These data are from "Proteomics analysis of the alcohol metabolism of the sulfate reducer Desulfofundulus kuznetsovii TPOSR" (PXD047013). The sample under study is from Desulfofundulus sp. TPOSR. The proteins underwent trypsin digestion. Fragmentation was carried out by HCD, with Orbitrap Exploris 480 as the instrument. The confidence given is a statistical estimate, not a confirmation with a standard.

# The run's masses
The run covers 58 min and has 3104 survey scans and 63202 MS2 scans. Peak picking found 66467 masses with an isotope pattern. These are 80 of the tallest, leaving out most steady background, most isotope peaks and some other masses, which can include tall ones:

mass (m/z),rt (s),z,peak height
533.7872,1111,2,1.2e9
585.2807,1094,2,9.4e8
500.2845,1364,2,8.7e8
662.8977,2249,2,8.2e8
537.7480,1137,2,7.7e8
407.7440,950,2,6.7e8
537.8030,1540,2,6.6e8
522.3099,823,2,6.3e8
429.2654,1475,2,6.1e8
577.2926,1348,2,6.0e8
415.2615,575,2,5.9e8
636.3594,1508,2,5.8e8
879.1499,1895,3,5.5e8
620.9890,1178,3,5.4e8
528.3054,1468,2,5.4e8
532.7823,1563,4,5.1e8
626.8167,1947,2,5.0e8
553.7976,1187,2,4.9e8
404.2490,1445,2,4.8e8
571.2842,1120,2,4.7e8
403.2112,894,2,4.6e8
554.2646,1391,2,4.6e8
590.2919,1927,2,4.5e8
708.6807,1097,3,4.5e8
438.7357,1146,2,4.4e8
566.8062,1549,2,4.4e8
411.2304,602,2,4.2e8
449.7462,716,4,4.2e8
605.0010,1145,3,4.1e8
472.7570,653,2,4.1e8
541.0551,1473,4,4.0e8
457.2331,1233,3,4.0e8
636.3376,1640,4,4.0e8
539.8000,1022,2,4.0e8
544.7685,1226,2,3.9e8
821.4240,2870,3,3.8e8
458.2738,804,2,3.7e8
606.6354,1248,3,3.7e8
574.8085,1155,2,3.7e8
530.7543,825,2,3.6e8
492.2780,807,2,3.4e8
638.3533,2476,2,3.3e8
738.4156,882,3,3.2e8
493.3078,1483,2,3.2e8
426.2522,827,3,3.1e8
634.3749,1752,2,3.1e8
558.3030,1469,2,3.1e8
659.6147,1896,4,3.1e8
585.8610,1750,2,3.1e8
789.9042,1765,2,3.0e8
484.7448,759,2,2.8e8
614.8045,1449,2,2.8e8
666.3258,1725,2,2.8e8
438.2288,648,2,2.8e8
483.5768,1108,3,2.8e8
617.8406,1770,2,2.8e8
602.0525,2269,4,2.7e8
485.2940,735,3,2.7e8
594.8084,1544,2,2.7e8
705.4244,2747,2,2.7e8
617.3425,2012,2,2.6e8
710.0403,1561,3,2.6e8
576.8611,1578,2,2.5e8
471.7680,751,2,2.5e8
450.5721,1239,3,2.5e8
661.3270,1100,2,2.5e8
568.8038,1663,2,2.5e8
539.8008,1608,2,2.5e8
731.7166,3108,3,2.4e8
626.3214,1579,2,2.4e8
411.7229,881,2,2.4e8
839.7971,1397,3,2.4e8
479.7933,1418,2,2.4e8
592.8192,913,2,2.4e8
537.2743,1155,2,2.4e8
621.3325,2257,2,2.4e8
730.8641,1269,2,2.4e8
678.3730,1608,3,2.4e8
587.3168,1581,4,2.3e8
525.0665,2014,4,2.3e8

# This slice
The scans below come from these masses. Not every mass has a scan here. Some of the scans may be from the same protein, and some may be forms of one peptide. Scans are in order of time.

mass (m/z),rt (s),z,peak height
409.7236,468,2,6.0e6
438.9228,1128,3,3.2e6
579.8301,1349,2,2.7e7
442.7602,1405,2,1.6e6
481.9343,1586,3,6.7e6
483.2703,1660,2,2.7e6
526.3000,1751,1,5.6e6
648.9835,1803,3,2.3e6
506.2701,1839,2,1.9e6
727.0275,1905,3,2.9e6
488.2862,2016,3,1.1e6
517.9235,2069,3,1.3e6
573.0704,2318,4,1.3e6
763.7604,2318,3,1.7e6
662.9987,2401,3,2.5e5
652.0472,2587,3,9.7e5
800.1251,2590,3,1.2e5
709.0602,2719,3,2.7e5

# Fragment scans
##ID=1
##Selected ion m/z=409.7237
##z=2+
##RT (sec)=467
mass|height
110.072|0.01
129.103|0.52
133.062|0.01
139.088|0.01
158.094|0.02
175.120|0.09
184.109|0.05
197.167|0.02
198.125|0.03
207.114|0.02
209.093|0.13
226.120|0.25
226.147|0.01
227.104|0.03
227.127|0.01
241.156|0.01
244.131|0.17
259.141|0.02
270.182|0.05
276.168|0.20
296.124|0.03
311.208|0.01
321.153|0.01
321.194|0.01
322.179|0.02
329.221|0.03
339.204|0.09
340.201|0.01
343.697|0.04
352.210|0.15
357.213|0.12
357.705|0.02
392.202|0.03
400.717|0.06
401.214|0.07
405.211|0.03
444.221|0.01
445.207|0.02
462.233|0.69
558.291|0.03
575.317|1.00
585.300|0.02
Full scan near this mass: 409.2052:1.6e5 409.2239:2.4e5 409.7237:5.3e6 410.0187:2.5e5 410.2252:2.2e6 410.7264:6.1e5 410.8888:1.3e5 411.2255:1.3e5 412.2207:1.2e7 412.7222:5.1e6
Top candidate: DKLGETR
Match confidence: 0.99
Protein: Alanine--tRNA ligase (alaS, A0A1M6ID53, Desulfofundulus thermosubterraneus)
Assigned peaks: 158.094 [y1-NH3] | 175.120 [y1] | 226.120 [b2-H2O] | 227.104 [b2-NH3] | 244.131 [b2] | 259.141 [y2-NH3] | 276.168 [y2] | 329.221 [a3] | 339.204 [b3-H2O] | 343.697 [y6-NH3 2+] | 352.210 [y6 2+] | 357.213 [b3] | 400.717 [precursor-H2O 2+] | 401.214 [precursor-NH3 2+] | 405.211 [y3] | 444.221 [y4-H2O] | 445.207 [y4-NH3] | 462.233 [y4] | 558.291 [y5-NH3] | 575.317 [y5]

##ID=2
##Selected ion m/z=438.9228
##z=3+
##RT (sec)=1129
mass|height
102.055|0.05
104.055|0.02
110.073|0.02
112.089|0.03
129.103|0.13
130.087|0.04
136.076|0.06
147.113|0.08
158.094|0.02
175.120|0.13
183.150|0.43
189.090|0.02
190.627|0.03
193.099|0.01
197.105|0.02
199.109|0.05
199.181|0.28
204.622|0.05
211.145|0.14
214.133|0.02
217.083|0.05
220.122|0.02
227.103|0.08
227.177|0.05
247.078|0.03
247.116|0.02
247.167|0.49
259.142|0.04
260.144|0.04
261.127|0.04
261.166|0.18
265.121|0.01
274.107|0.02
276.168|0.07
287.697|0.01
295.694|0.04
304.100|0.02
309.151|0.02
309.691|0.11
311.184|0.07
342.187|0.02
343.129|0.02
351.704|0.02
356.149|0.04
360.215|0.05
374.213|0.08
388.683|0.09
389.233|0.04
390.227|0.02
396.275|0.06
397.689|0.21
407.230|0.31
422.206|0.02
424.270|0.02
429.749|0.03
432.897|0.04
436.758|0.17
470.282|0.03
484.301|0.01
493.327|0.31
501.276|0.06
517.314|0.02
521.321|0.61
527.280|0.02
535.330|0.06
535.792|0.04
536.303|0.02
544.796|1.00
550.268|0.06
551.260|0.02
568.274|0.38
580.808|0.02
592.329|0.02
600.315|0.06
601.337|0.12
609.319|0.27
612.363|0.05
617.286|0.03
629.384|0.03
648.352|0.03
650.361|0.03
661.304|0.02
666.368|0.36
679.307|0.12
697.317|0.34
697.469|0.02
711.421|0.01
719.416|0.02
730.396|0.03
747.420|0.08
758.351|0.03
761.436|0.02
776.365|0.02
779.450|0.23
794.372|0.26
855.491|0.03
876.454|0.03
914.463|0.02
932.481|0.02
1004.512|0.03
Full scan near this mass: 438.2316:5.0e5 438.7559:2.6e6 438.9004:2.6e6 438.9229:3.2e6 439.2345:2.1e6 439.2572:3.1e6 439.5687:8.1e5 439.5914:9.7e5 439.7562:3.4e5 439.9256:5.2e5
Top candidate: LISEGSVGAGLRR
Match confidence: 0.99
Protein: Alanine--tRNA ligase (alaS, A0A1M6ID53, Desulfofundulus thermosubterraneus)
Assigned peaks: 102.055 [imm(E)] | 112.089 [imm(R-NH3)] | 158.094 [y1-NH3] | 175.120 [y1] | 199.181 [a2] | 227.177 [b2] | 436.758 [y9 2+] | 484.301 [y4-NH3] | 501.276 [y10 2+] | 535.792 [y11-H2O 2+] | 544.796 [y11 2+] | 592.329 [y12-H2O 2+] | 601.337 [y12 2+] | 612.363 [y6-NH3] | 629.384 [y6] | 855.491 [y9-NH3]

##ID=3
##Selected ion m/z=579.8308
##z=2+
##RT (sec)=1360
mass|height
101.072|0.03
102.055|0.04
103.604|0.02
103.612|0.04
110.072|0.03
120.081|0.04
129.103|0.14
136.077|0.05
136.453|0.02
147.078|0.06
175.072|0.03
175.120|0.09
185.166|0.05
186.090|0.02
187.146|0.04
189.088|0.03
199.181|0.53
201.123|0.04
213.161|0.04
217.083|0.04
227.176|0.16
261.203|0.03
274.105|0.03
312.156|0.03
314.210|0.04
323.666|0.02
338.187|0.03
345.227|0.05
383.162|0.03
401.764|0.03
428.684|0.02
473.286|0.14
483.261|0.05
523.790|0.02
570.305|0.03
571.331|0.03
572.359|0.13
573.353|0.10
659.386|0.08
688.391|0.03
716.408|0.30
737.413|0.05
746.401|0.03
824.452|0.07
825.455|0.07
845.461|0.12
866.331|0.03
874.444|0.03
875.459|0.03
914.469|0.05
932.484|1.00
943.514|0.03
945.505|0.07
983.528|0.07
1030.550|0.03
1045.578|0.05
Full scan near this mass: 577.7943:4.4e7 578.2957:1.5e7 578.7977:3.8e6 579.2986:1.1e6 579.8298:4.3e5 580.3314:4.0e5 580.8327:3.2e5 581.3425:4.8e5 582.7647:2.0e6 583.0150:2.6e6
Relative to scan 2, this peptide measures about 156.10 Da lighter. The peaks in common include scan 2's b2 and y1. Moved by the same mass: scan 2's y6 to 473.286 (y5 here).
Top candidate: LISEGSVGAGLR
Match confidence: 0.99
Protein: Alanine--tRNA ligase (alaS, A0A1M6ID53, Desulfofundulus thermosubterraneus)
Assigned peaks: 102.055 [imm(E)] | 175.120 [y1] | 186.090 [internal GAG] | 189.088 [internal SE-CO] | 199.181 [a2] | 201.123 [internal IS] | 217.083 [internal SE] | 227.176 [b2] | 274.105 [internal SEG] | 314.210 [b3] | 345.227 [y3] | 473.286 [y5] | 572.359 [y6] | 659.386 [y7] | 716.408 [y8] | 845.461 [y9] | 914.469 [y10-H2O] | 932.484 [y10] | 1045.578 [y11]

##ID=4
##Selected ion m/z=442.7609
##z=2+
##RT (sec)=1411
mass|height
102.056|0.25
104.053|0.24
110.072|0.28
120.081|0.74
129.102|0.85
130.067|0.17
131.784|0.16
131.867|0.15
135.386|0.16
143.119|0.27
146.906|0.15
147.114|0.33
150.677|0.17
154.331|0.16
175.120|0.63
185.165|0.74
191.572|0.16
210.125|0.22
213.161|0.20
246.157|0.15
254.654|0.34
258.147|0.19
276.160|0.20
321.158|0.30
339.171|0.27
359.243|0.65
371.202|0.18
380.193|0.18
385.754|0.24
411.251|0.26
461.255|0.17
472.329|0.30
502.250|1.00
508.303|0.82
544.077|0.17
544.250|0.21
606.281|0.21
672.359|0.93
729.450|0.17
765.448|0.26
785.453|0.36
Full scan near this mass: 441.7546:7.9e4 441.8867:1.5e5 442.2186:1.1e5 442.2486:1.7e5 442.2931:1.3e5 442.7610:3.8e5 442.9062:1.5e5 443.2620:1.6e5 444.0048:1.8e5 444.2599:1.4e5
Top candidate: VLGLPEEK
Match confidence: 0.98
Protein: Alanine--tRNA ligase (alaS, A0A1M6ID53, Desulfofundulus thermosubterraneus)
Assigned peaks: 102.056 [imm(E)] | 129.102 [y1-H2O] | 147.114 [y1] | 185.165 [a2] | 213.161 [b2] | 258.147 [y2-H2O] | 276.160 [y2] | 502.250 [y4] | 672.359 [y6] | 785.453 [y7]

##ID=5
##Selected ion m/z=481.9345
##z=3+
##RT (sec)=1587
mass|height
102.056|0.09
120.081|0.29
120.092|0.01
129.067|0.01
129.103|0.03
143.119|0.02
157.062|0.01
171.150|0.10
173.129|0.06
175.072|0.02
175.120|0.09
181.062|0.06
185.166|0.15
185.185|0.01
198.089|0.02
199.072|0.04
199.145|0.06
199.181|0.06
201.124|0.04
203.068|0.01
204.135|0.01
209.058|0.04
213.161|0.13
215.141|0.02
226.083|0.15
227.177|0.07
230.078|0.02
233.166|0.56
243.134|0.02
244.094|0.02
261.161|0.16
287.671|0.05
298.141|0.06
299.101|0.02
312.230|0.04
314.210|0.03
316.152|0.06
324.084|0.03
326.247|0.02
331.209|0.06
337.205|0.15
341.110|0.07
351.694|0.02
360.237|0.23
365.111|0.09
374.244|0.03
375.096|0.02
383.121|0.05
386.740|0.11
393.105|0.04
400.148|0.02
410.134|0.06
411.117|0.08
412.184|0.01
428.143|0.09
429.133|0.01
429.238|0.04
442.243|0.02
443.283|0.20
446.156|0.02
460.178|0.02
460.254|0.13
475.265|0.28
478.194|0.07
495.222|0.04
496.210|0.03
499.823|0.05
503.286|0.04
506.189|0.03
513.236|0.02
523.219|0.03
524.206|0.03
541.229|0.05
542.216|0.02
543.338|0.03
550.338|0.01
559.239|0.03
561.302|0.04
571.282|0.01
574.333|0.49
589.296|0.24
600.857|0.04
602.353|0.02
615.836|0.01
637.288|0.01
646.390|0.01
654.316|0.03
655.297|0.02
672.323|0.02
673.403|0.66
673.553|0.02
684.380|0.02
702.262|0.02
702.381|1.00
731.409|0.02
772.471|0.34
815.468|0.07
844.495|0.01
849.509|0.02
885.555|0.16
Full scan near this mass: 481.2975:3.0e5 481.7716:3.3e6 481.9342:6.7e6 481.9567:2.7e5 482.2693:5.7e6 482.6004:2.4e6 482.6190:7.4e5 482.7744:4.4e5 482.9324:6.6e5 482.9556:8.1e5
Top candidate: none found

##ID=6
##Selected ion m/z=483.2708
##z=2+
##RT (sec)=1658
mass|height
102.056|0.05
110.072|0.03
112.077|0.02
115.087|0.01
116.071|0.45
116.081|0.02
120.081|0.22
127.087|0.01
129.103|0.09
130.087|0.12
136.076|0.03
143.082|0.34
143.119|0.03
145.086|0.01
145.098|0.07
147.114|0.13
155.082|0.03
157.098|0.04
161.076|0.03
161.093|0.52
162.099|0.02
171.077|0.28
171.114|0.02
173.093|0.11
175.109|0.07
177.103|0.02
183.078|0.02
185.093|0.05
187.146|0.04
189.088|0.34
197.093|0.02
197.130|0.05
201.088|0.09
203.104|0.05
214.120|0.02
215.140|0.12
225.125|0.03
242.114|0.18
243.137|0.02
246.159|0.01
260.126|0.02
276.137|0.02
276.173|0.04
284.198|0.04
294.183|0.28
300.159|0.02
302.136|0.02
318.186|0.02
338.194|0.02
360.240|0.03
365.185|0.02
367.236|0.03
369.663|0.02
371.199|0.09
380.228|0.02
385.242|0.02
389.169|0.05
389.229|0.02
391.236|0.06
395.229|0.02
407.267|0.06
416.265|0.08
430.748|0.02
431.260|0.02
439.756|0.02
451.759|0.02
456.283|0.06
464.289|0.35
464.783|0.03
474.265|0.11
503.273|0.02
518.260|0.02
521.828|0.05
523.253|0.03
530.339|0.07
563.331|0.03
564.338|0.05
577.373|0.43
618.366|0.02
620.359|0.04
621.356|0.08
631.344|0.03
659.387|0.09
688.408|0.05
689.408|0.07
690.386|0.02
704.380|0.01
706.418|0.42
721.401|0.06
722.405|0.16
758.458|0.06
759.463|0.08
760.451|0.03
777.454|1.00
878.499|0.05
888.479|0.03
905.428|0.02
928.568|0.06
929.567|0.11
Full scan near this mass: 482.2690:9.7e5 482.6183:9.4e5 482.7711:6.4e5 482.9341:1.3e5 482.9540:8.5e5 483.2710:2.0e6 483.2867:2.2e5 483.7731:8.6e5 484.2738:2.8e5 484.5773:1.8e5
Top candidate: STAEIGLFK
Match confidence: 0.99
Protein: Alanine--tRNA ligase (alaS, A0A1M6ID53, Desulfofundulus thermosubterraneus)
Assigned peaks: 102.056 [imm(E)] | 120.081 [imm(F)] | 129.103 [y1-H2O] | 130.087 [y1-NH3] | 143.119 [internal IG-CO] | 145.098 [internal TA-CO] | 147.114 [y1] | 155.082 [internal TA-H2O] | 161.093 [a2] | 171.077 [b2-H2O] | 171.114 [internal IG] | 173.093 [internal TA] | 183.078 [internal AE-H2O] | 189.088 [b2] | 201.088 [internal AE] | 215.140 [internal EI-CO] | 225.125 [internal EI-H2O] | 242.114 [b3-H2O] | 243.137 [internal EI] | 260.126 [b3] | 276.173 [y2-H2O] | 284.198 [internal IGL] | 294.183 [y2] | 300.159 [internal EIG] | 302.136 [internal TAE] | 318.186 [internal GLF] | 380.228 [y7-H2O 2+] | 389.169 [b4] | 389.229 [y7 2+] | 407.267 [y3] | 430.748 [y8-H2O 2+] | 439.756 [y8 2+] | 464.289 [y4] | 474.265 [precursor-H2O 2+] | 577.373 [y5] | 688.408 [y6-H2O] | 706.418 [y6] | 777.454 [y7] | 878.499 [y8]
Looks chimeric with: TTTTIGLVEGLGKR (3+, m/z 482.62): 203.104 [b2] | 360.240 [y3] | 530.339 [y5] | 659.387 [y6] | 758.458 [y7] | 928.568 [y9]

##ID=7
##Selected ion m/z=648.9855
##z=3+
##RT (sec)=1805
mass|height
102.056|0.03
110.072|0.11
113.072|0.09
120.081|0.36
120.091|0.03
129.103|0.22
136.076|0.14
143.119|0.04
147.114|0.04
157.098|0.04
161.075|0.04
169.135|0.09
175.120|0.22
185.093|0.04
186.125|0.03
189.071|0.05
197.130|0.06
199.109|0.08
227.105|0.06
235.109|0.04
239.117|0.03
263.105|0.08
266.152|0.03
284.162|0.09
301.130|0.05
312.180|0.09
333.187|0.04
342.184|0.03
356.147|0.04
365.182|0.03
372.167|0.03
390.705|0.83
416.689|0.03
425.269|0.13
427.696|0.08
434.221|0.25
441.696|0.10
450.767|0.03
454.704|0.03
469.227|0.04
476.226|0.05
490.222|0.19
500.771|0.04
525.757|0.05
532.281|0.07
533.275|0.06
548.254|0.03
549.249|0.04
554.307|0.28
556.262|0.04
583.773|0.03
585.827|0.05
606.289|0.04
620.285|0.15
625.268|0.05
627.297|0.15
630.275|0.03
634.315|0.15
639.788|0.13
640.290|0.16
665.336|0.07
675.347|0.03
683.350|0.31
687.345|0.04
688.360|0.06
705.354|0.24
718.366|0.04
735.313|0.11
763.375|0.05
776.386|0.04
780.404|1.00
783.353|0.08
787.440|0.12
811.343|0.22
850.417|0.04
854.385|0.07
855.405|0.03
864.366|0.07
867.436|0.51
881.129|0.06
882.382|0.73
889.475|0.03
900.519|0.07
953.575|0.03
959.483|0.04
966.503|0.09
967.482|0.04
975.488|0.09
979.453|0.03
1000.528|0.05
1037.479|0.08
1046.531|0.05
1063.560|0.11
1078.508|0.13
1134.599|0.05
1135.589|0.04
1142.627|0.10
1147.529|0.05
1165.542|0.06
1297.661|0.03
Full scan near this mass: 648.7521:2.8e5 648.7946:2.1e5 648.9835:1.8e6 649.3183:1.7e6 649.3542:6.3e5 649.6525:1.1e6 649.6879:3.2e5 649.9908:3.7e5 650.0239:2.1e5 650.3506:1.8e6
Top candidate: FDFTHYAPVSPEELHR
Match confidence: 0.99
Protein: Alanine--tRNA ligase (alaS, A0A1M6ID53, Desulfofundulus thermosubterraneus)
Assigned peaks: 102.056 [imm(E)] | 110.072 [imm(H)] | 120.081 [imm(F)] | 136.076 [imm(Y)] | 157.098 [internal SP-CO] | 169.135 [internal PV-CO] | 175.120 [y1] | 185.093 [internal SP] | 197.130 [internal PV] | 199.109 [internal PE-CO] | 227.105 [internal PE] | 235.109 [a2] | 239.117 [internal TH] | 263.105 [b2] | 266.152 [internal PVS-H2O] | 284.162 [internal PVS] | 301.130 [internal HY] | 312.180 [y2] | 342.184 [y5 2+] | 356.147 [internal PEE] | 372.167 [internal HYA] | 390.705 [y6 2+] | 425.269 [y3] | 434.221 [y7 2+] | 441.696 [b7 2+] | 490.222 [b8 2+] | 532.281 [y9 2+] | 549.249 [internal FTHY] | 554.307 [y4] | 606.289 [internal PEELH] | 630.275 [b5-H2O] | 665.336 [y5-H2O] | 683.350 [y5] | 763.375 [y6-NH3] | 780.404 [y6] | 783.353 [a6] | 811.343 [b6] | 850.417 [y7-NH3] | 854.385 [a7] | 864.366 [b7-H2O] | 867.436 [y7] | 882.382 [b7] | 966.503 [y8] | 1046.531 [y9-NH3] | 1063.560 [y9] | 1078.508 [b9] | 1134.599 [y10] | 1147.529 [b10-H2O] | 1165.542 [b10] | 1297.661 [y11]
Looks chimeric with: KYPEVAVIAGNVATAEGTR (3+, m/z 649.36): 333.187 [y3] | 634.315 [y6] | 705.354 [y7] | 787.440 [b7] | 900.519 [b8] | 975.488 [y10] | 1142.627 [b11]

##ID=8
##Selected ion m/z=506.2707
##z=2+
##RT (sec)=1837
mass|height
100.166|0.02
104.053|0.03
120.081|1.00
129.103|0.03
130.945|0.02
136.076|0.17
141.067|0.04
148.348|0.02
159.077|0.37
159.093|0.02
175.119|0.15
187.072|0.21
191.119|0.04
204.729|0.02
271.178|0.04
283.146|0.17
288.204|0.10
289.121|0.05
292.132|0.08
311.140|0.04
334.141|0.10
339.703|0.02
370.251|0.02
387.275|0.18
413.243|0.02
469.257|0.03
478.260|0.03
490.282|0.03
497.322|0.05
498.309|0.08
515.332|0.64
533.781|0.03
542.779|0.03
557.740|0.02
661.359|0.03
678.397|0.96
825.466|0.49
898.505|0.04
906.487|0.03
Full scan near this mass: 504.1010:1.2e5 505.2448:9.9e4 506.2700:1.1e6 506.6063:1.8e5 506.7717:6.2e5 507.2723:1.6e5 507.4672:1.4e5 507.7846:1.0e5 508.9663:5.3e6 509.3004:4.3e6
Top candidate: DAFYQVLR
Match confidence: 0.99
Protein: Alanine--tRNA ligase (alaS, A0A1M6ID53, Desulfofundulus thermosubterraneus)
Assigned peaks: 120.081 [imm(F)] | 136.076 [imm(Y)] | 159.077 [a2] | 175.119 [y1] | 187.072 [b2] | 271.178 [y2-NH3] | 283.146 [internal FY-CO] | 288.204 [y2] | 292.132 [internal YQ] | 311.140 [internal FY] | 334.141 [b3] | 339.703 [y5 2+] | 387.275 [y3] | 497.322 [y4-H2O] | 498.309 [y4-NH3] | 515.332 [y4] | 678.397 [y5] | 825.466 [y6]

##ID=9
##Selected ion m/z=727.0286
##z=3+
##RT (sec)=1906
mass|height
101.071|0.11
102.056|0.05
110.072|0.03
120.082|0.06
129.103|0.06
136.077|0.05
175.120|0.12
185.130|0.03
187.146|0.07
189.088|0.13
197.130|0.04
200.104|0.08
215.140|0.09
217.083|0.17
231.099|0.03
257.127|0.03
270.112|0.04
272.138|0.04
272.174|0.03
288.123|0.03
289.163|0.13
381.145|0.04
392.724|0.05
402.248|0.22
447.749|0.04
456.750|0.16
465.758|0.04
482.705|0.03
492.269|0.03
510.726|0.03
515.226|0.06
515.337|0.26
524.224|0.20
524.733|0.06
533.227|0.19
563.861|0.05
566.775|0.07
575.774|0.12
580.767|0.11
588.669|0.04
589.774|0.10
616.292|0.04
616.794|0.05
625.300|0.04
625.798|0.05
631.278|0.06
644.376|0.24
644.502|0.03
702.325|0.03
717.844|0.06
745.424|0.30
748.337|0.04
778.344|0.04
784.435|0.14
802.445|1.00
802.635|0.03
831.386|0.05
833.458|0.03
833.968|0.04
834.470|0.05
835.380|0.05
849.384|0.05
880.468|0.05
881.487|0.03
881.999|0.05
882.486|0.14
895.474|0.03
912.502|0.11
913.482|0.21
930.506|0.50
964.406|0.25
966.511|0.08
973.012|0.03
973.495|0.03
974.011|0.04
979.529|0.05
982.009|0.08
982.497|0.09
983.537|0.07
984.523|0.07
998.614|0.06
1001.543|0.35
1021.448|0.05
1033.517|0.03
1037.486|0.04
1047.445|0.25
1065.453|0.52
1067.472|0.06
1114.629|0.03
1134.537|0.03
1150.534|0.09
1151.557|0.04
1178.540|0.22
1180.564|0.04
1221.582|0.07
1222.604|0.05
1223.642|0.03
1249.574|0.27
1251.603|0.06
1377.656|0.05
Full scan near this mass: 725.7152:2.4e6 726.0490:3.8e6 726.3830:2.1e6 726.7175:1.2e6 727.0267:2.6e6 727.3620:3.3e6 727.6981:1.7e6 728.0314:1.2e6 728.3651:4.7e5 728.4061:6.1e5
Top candidate: SEEERFGETLAQGTEILNR
Match confidence: 0.99
Protein: Alanine--tRNA ligase (alaS, A0A1M6ID53, Desulfofundulus thermosubterraneus)
Assigned peaks: 101.071 [imm(Q)] | 102.056 [imm(E)] | 120.082 [imm(F)] | 175.120 [y1] | 185.130 [internal LA] | 187.146 [internal TL-CO] | 189.088 [a2] | 197.130 [internal TL-H2O] | 200.104 [internal AQ] | 215.140 [internal TL] | 217.083 [b2] | 231.099 [internal ET] | 257.127 [internal AQG] | 270.112 [internal GET-H2O] | 272.138 [y2-NH3] | 288.123 [internal GET] | 289.163 [y2] | 392.724 [y7-H2O 2+] | 402.248 [y3] | 456.750 [y8-H2O 2+] | 465.758 [y8 2+] | 482.705 [b8 2+] | 492.269 [y9-H2O 2+] | 515.337 [y4] | 524.224 [b9-H2O 2+] | 533.227 [b9 2+] | 580.767 [b10-H2O 2+] | 589.774 [b10 2+] | 616.292 [b11-H2O 2+] | 616.794 [b11-H2O 2+ iso1] | 631.278 [b5] | 644.376 [y5] | 745.424 [y6] | 778.344 [b6] | 784.435 [y7-H2O] | 802.445 [y7] | 912.502 [y8-H2O] | 913.482 [y8-NH3] | 930.506 [y8] | 964.406 [b8] | 973.495 [y17-NH3 2+] | 982.009 [y17 2+] | 983.537 [y9-H2O] | 984.523 [y9-NH3] | 1001.543 [y9] | 1047.445 [b9-H2O] | 1065.453 [b9] | 1114.629 [y10] | 1178.540 [b10] | 1221.582 [a11] | 1249.574 [b11]

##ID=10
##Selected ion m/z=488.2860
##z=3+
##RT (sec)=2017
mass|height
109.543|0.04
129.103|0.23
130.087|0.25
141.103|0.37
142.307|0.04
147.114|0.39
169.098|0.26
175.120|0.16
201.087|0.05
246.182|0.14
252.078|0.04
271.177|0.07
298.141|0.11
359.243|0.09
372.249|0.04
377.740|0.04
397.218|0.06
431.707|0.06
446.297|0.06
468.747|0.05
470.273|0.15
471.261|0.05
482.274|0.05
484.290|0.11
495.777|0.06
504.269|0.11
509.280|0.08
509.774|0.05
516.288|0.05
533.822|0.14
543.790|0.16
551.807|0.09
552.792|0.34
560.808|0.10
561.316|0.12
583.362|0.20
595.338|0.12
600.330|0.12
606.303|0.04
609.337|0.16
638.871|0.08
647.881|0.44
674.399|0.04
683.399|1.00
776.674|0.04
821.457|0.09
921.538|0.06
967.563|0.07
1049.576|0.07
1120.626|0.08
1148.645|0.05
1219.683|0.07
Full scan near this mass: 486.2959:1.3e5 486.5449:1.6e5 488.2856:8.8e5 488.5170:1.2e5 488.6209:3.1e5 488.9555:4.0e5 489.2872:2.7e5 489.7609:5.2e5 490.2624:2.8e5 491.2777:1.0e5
Top candidate: PAEVVHRVESLVK
Match confidence: 0.99
Protein: Alanine--tRNA ligase (alaS, A0A1M6ID53, Desulfofundulus thermosubterraneus)
Assigned peaks: 129.103 [y1-H2O] | 130.087 [y1-NH3] | 141.103 [a2] | 147.114 [y1] | 169.098 [b2] | 201.087 [internal AE] | 246.182 [y2] | 298.141 [b3] | 446.297 [y4] | 484.290 [y8 2+] | 509.280 [b9 2+] | 533.822 [y9 2+] | 543.790 [b10-H2O 2+] | 552.792 [b10 2+] | 583.362 [y10 2+] | 600.330 [b11-H2O 2+] | 609.337 [b11 2+] | 638.871 [y11-H2O 2+] | 647.881 [y11 2+] | 683.399 [y12 2+] | 967.563 [y8]

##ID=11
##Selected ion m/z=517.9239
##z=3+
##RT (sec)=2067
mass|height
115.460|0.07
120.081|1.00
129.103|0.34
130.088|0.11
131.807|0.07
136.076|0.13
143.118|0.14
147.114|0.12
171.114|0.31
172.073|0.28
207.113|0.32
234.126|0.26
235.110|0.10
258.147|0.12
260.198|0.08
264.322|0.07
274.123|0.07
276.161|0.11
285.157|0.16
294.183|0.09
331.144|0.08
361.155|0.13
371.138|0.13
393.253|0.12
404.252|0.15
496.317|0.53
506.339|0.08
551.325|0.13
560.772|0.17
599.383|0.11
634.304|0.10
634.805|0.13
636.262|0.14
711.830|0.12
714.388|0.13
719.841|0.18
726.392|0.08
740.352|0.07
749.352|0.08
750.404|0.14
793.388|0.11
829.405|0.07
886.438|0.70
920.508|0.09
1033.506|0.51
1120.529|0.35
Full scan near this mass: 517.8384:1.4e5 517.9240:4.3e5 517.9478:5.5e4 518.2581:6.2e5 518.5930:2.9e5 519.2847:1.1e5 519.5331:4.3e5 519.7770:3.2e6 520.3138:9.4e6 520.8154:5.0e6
Top candidate: LGNFSFGDYFKEK
Match confidence: 0.99
Protein: Alanine--tRNA ligase (alaS, A0A1M6ID53, Desulfofundulus thermosubterraneus)
Assigned peaks: 120.081 [imm(F)] | 129.103 [y1-H2O] | 130.088 [y1-NH3] | 136.076 [imm(Y)] | 143.118 [a2] | 147.114 [y1] | 171.114 [b2] | 172.073 [internal GN] | 207.113 [internal FS-CO] | 235.110 [internal FS] | 258.147 [y2-H2O] | 276.161 [y4 2+] | 285.157 [b3] | 404.252 [y3] | 551.325 [y4] | 560.772 [y9 2+] | 634.304 [y10 2+] | 634.805 [y10 2+ iso1] | 714.388 [y5] | 719.841 [y12 2+] | 829.405 [y6] | 886.438 [y7] | 1033.506 [y8] | 1120.529 [y9]

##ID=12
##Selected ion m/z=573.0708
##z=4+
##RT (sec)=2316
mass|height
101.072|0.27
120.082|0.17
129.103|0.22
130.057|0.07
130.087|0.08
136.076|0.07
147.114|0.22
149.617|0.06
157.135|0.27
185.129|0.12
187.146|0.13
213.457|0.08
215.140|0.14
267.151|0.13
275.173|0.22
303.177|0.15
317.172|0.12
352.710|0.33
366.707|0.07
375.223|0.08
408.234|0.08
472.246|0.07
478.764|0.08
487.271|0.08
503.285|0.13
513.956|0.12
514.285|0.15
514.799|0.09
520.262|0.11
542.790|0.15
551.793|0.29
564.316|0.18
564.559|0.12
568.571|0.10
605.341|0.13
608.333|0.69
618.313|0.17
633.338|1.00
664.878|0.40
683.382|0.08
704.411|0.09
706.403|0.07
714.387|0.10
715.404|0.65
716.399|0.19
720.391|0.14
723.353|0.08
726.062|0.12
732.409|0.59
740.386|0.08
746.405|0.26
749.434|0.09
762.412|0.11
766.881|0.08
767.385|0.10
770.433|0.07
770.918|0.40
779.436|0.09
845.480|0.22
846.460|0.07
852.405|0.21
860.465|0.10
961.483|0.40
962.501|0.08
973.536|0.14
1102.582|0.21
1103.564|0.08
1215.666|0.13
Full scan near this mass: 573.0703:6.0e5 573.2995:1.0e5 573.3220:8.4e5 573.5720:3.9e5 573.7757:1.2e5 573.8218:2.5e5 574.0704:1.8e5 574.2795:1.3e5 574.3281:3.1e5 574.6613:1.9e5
Top candidate: LARYEVQTLLEQVKDLDGAK
Match confidence: 0.99
Protein: Alanine--tRNA ligase (alaS, A0A1M6ID53, Desulfofundulus thermosubterraneus)
Assigned peaks: 101.072 [imm(Q)] | 129.103 [y1-H2O] | 130.087 [y1-NH3] | 136.076 [imm(Y)] | 147.114 [y1] | 157.135 [a2] | 185.129 [b2] | 187.146 [internal TL-CO] | 215.140 [internal TL] | 275.173 [y3] | 317.172 [b5 2+] | 366.707 [b6 2+] | 472.246 [internal KDLD] | 487.271 [y9 2+] | 503.285 [y5] | 542.790 [y10-H2O 2+] | 551.793 [y10 2+] | 568.571 [precursor-H2O 4+] | 605.341 [a5] | 608.333 [y11 2+] | 618.313 [y6] | 633.338 [b5] | 664.878 [y12 2+] | 704.411 [a6] | 706.403 [y13-H2O 2+] | 715.404 [y13 2+] | 726.062 [y19 3+] | 732.409 [b6] | 746.405 [y7] | 770.433 [y14-H2O 2+] | 770.918 [y14-NH3 2+] | 779.436 [y14 2+] | 845.480 [y8] | 860.465 [b7] | 973.536 [y9] | 1102.582 [y10] | 1215.666 [y11]

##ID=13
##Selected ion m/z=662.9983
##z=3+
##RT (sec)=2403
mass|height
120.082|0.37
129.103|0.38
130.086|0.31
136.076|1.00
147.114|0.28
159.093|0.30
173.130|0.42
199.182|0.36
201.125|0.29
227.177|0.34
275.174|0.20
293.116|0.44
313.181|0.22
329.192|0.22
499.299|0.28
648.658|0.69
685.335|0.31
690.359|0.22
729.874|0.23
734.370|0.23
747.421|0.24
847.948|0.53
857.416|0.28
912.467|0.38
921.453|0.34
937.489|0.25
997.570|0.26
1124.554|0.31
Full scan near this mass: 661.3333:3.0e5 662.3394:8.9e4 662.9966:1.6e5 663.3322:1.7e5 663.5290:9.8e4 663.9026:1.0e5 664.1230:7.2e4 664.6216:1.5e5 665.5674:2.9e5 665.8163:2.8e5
Top candidate: YEVQTLLEQVKDLDGAK and a calcium ion in place of two protons (+37.947 Da), position not fixed by the fragments
Match confidence: 0.40
Protein: Alanine--tRNA ligase (alaS, A0A1M6ID53, Desulfofundulus thermosubterraneus), if the peptide is right
Assigned peaks: 129.103 [y1-H2O] | 130.086 [y1-NH3] | 136.076 [imm(Y)] | 147.114 [y1] | 199.182 [internal LL-CO] | 201.125 [y2-NH3] | 227.177 [internal LL] | 275.174 [y3] | 293.116 [b2] | 685.335 [b11 2+] | 734.370 [b6] | 847.948 [y15 2+] | 912.467 [y16 2+]

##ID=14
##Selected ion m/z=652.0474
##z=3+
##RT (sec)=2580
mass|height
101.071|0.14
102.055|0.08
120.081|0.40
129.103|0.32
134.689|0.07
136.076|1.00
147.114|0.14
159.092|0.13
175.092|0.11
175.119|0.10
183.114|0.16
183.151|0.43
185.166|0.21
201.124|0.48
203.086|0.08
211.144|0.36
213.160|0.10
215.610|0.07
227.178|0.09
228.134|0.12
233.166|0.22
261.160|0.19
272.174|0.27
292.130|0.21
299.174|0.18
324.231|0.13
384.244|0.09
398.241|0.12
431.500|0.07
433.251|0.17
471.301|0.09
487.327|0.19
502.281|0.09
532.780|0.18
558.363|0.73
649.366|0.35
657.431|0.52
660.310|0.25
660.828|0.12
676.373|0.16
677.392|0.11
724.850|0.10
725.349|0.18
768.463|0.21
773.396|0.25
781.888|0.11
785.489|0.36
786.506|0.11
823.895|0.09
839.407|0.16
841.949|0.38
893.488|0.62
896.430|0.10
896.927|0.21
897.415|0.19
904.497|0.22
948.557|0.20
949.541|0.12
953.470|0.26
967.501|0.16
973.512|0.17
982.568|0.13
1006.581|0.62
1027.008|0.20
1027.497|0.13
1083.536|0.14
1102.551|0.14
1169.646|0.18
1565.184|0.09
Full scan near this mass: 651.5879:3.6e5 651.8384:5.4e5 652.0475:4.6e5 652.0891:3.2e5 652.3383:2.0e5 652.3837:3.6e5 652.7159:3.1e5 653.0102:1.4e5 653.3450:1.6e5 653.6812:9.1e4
Top candidate: VLGLHEPFLYQVAGAVIK
Match confidence: 0.99
Protein: Alanine--tRNA ligase (alaS, A0A1M6ID53, Desulfofundulus thermosubterraneus)
Assigned peaks: 101.071 [imm(Q)] | 102.055 [imm(E)] | 120.081 [imm(F)] | 129.103 [y1-H2O] | 136.076 [imm(Y)] | 147.114 [y1] | 185.166 [a2] | 213.160 [b2] | 228.134 [internal QV] | 233.166 [internal FL-CO] | 261.160 [internal FL] | 292.130 [internal YQ] | 299.174 [internal QVA] | 487.327 [y5] | 558.363 [y6] | 649.366 [b6] | 657.431 [y7] | 768.463 [y8-NH3] | 785.489 [y8] | 893.488 [b8] | 904.497 [b17 2+] | 948.557 [y9] | 1006.581 [b9] | 1169.646 [b10]

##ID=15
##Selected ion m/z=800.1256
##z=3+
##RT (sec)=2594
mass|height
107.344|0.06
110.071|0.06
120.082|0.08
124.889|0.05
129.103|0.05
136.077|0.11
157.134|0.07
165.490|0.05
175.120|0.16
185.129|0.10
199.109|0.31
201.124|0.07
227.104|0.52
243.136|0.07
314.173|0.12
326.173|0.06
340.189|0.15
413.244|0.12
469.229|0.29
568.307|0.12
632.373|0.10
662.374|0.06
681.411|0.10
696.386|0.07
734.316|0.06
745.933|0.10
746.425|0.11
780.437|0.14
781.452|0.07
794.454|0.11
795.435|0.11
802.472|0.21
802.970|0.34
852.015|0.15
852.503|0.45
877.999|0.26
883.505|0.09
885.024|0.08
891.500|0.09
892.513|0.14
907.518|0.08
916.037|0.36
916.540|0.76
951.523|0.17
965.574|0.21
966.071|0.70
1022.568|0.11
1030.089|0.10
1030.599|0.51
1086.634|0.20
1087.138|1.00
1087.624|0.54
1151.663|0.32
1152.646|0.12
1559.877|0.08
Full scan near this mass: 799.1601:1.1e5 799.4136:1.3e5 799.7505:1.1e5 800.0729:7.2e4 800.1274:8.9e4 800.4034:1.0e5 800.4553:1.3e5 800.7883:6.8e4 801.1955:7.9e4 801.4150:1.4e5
Top candidate: PELEVQVLEVSRPVEGIIVHR
Match confidence: 0.90
Protein: Alanine--tRNA ligase (alaS, A0A1M6ID53, Desulfofundulus thermosubterraneus)
Assigned peaks: 110.071 [imm(H)] | 175.120 [y1] | 199.109 [a2] | 227.104 [b2] | 326.173 [internal PVE] | 340.189 [b3] | 413.244 [internal EGII] | 469.229 [b4] | 568.307 [b5] | 681.411 [y12 2+] | 745.933 [y13 2+] | 794.454 [precursor-NH3 3+] | 795.435 [b7] | 802.472 [y14 2+] | 802.970 [y14 2+ iso1] | 852.015 [y15 2+] | 891.500 [b8-NH3] | 907.518 [y16-NH3 2+] | 916.037 [y16 2+] | 916.540 [y16 2+ iso1] | 965.574 [y17 2+] | 1030.089 [y18 2+] | 1086.634 [y19 2+]

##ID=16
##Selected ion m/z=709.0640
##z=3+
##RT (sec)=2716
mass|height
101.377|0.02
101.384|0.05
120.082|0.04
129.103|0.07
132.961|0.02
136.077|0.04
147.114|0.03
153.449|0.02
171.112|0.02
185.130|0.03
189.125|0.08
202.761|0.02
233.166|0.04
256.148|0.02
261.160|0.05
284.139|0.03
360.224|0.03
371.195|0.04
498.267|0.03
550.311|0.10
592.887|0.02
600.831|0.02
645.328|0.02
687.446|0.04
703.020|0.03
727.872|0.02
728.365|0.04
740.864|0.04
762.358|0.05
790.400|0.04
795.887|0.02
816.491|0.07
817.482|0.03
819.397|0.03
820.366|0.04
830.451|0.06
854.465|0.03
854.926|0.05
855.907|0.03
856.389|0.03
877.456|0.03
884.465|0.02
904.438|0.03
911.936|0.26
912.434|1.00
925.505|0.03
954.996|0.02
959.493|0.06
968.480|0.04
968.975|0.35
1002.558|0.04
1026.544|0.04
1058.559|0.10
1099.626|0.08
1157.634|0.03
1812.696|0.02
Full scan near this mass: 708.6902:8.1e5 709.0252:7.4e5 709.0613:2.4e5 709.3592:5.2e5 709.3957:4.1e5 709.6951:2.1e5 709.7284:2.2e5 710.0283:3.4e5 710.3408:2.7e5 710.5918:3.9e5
Top candidate: MGMKPVPIATPWEGLISGLK
Match confidence: 0.90
Protein: Polar amino acid transport system substrate-binding protein (SAMN02745219_03357, A0A1M6M7V8, Desulfofundulus thermosubterraneus)
Assigned peaks: 129.103 [y1-H2O] | 147.114 [y1] | 371.195 [b7 2+] | 550.311 [y10 2+] | 600.831 [y11 2+] | 687.446 [y7] | 816.491 [y8] | 854.465 [b8] | 925.505 [b9] | 1002.558 [y9] | 1026.544 [b10] | 1099.626 [y10]

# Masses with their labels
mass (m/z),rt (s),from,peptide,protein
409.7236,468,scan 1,DKLGETR,alaS
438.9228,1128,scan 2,LISEGSVGAGLRR,alaS
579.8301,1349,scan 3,LISEGSVGAGLR,alaS
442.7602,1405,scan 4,VLGLPEEK,alaS
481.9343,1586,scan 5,unknown,-
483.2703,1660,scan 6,STAEIGLFK,alaS
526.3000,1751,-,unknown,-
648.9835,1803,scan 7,FDFTHYAPVSPEELHR,alaS
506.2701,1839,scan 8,DAFYQVLR,alaS
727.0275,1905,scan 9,SEEERFGETLAQGTEILNR,alaS
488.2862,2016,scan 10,PAEVVHRVESLVK,alaS
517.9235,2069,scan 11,LGNFSFGDYFKEK,alaS
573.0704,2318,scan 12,LARYEVQTLLEQVKDLDGAK,alaS
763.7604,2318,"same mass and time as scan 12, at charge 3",LARYEVQTLLEQVKDLDGAK,alaS
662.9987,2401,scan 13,"YEVQTLLEQVKDLDGAK plus a calcium ion in place of two protons (+37.947 Da), site not determined (only a guess)","alaS, if the peptide is right"
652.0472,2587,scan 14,VLGLHEPFLYQVAGAVIK,alaS
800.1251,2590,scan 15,PELEVQVLEVSRPVEGIIVHR,alaS
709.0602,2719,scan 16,MGMKPVPIATPWEGLISGLK,Polar amino acid transport system substrate-binding protein (A0A1M6M7V8)

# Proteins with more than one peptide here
- Scans 1, 2, 3, 4, 6, 7, 8, 9, 10, 11, 12, 14 and 15: 13 peptides of Alanine--tRNA ligase (alaS, A0A1M6ID53, Desulfofundulus thermosubterraneus). These scans cover residues 88-100, 112-119, 312-329, 351-369, 442-456, 514-534, 596-611, 673-694, 725-737 and 753-772 of its 878 residues. Scan 13 may belong here too.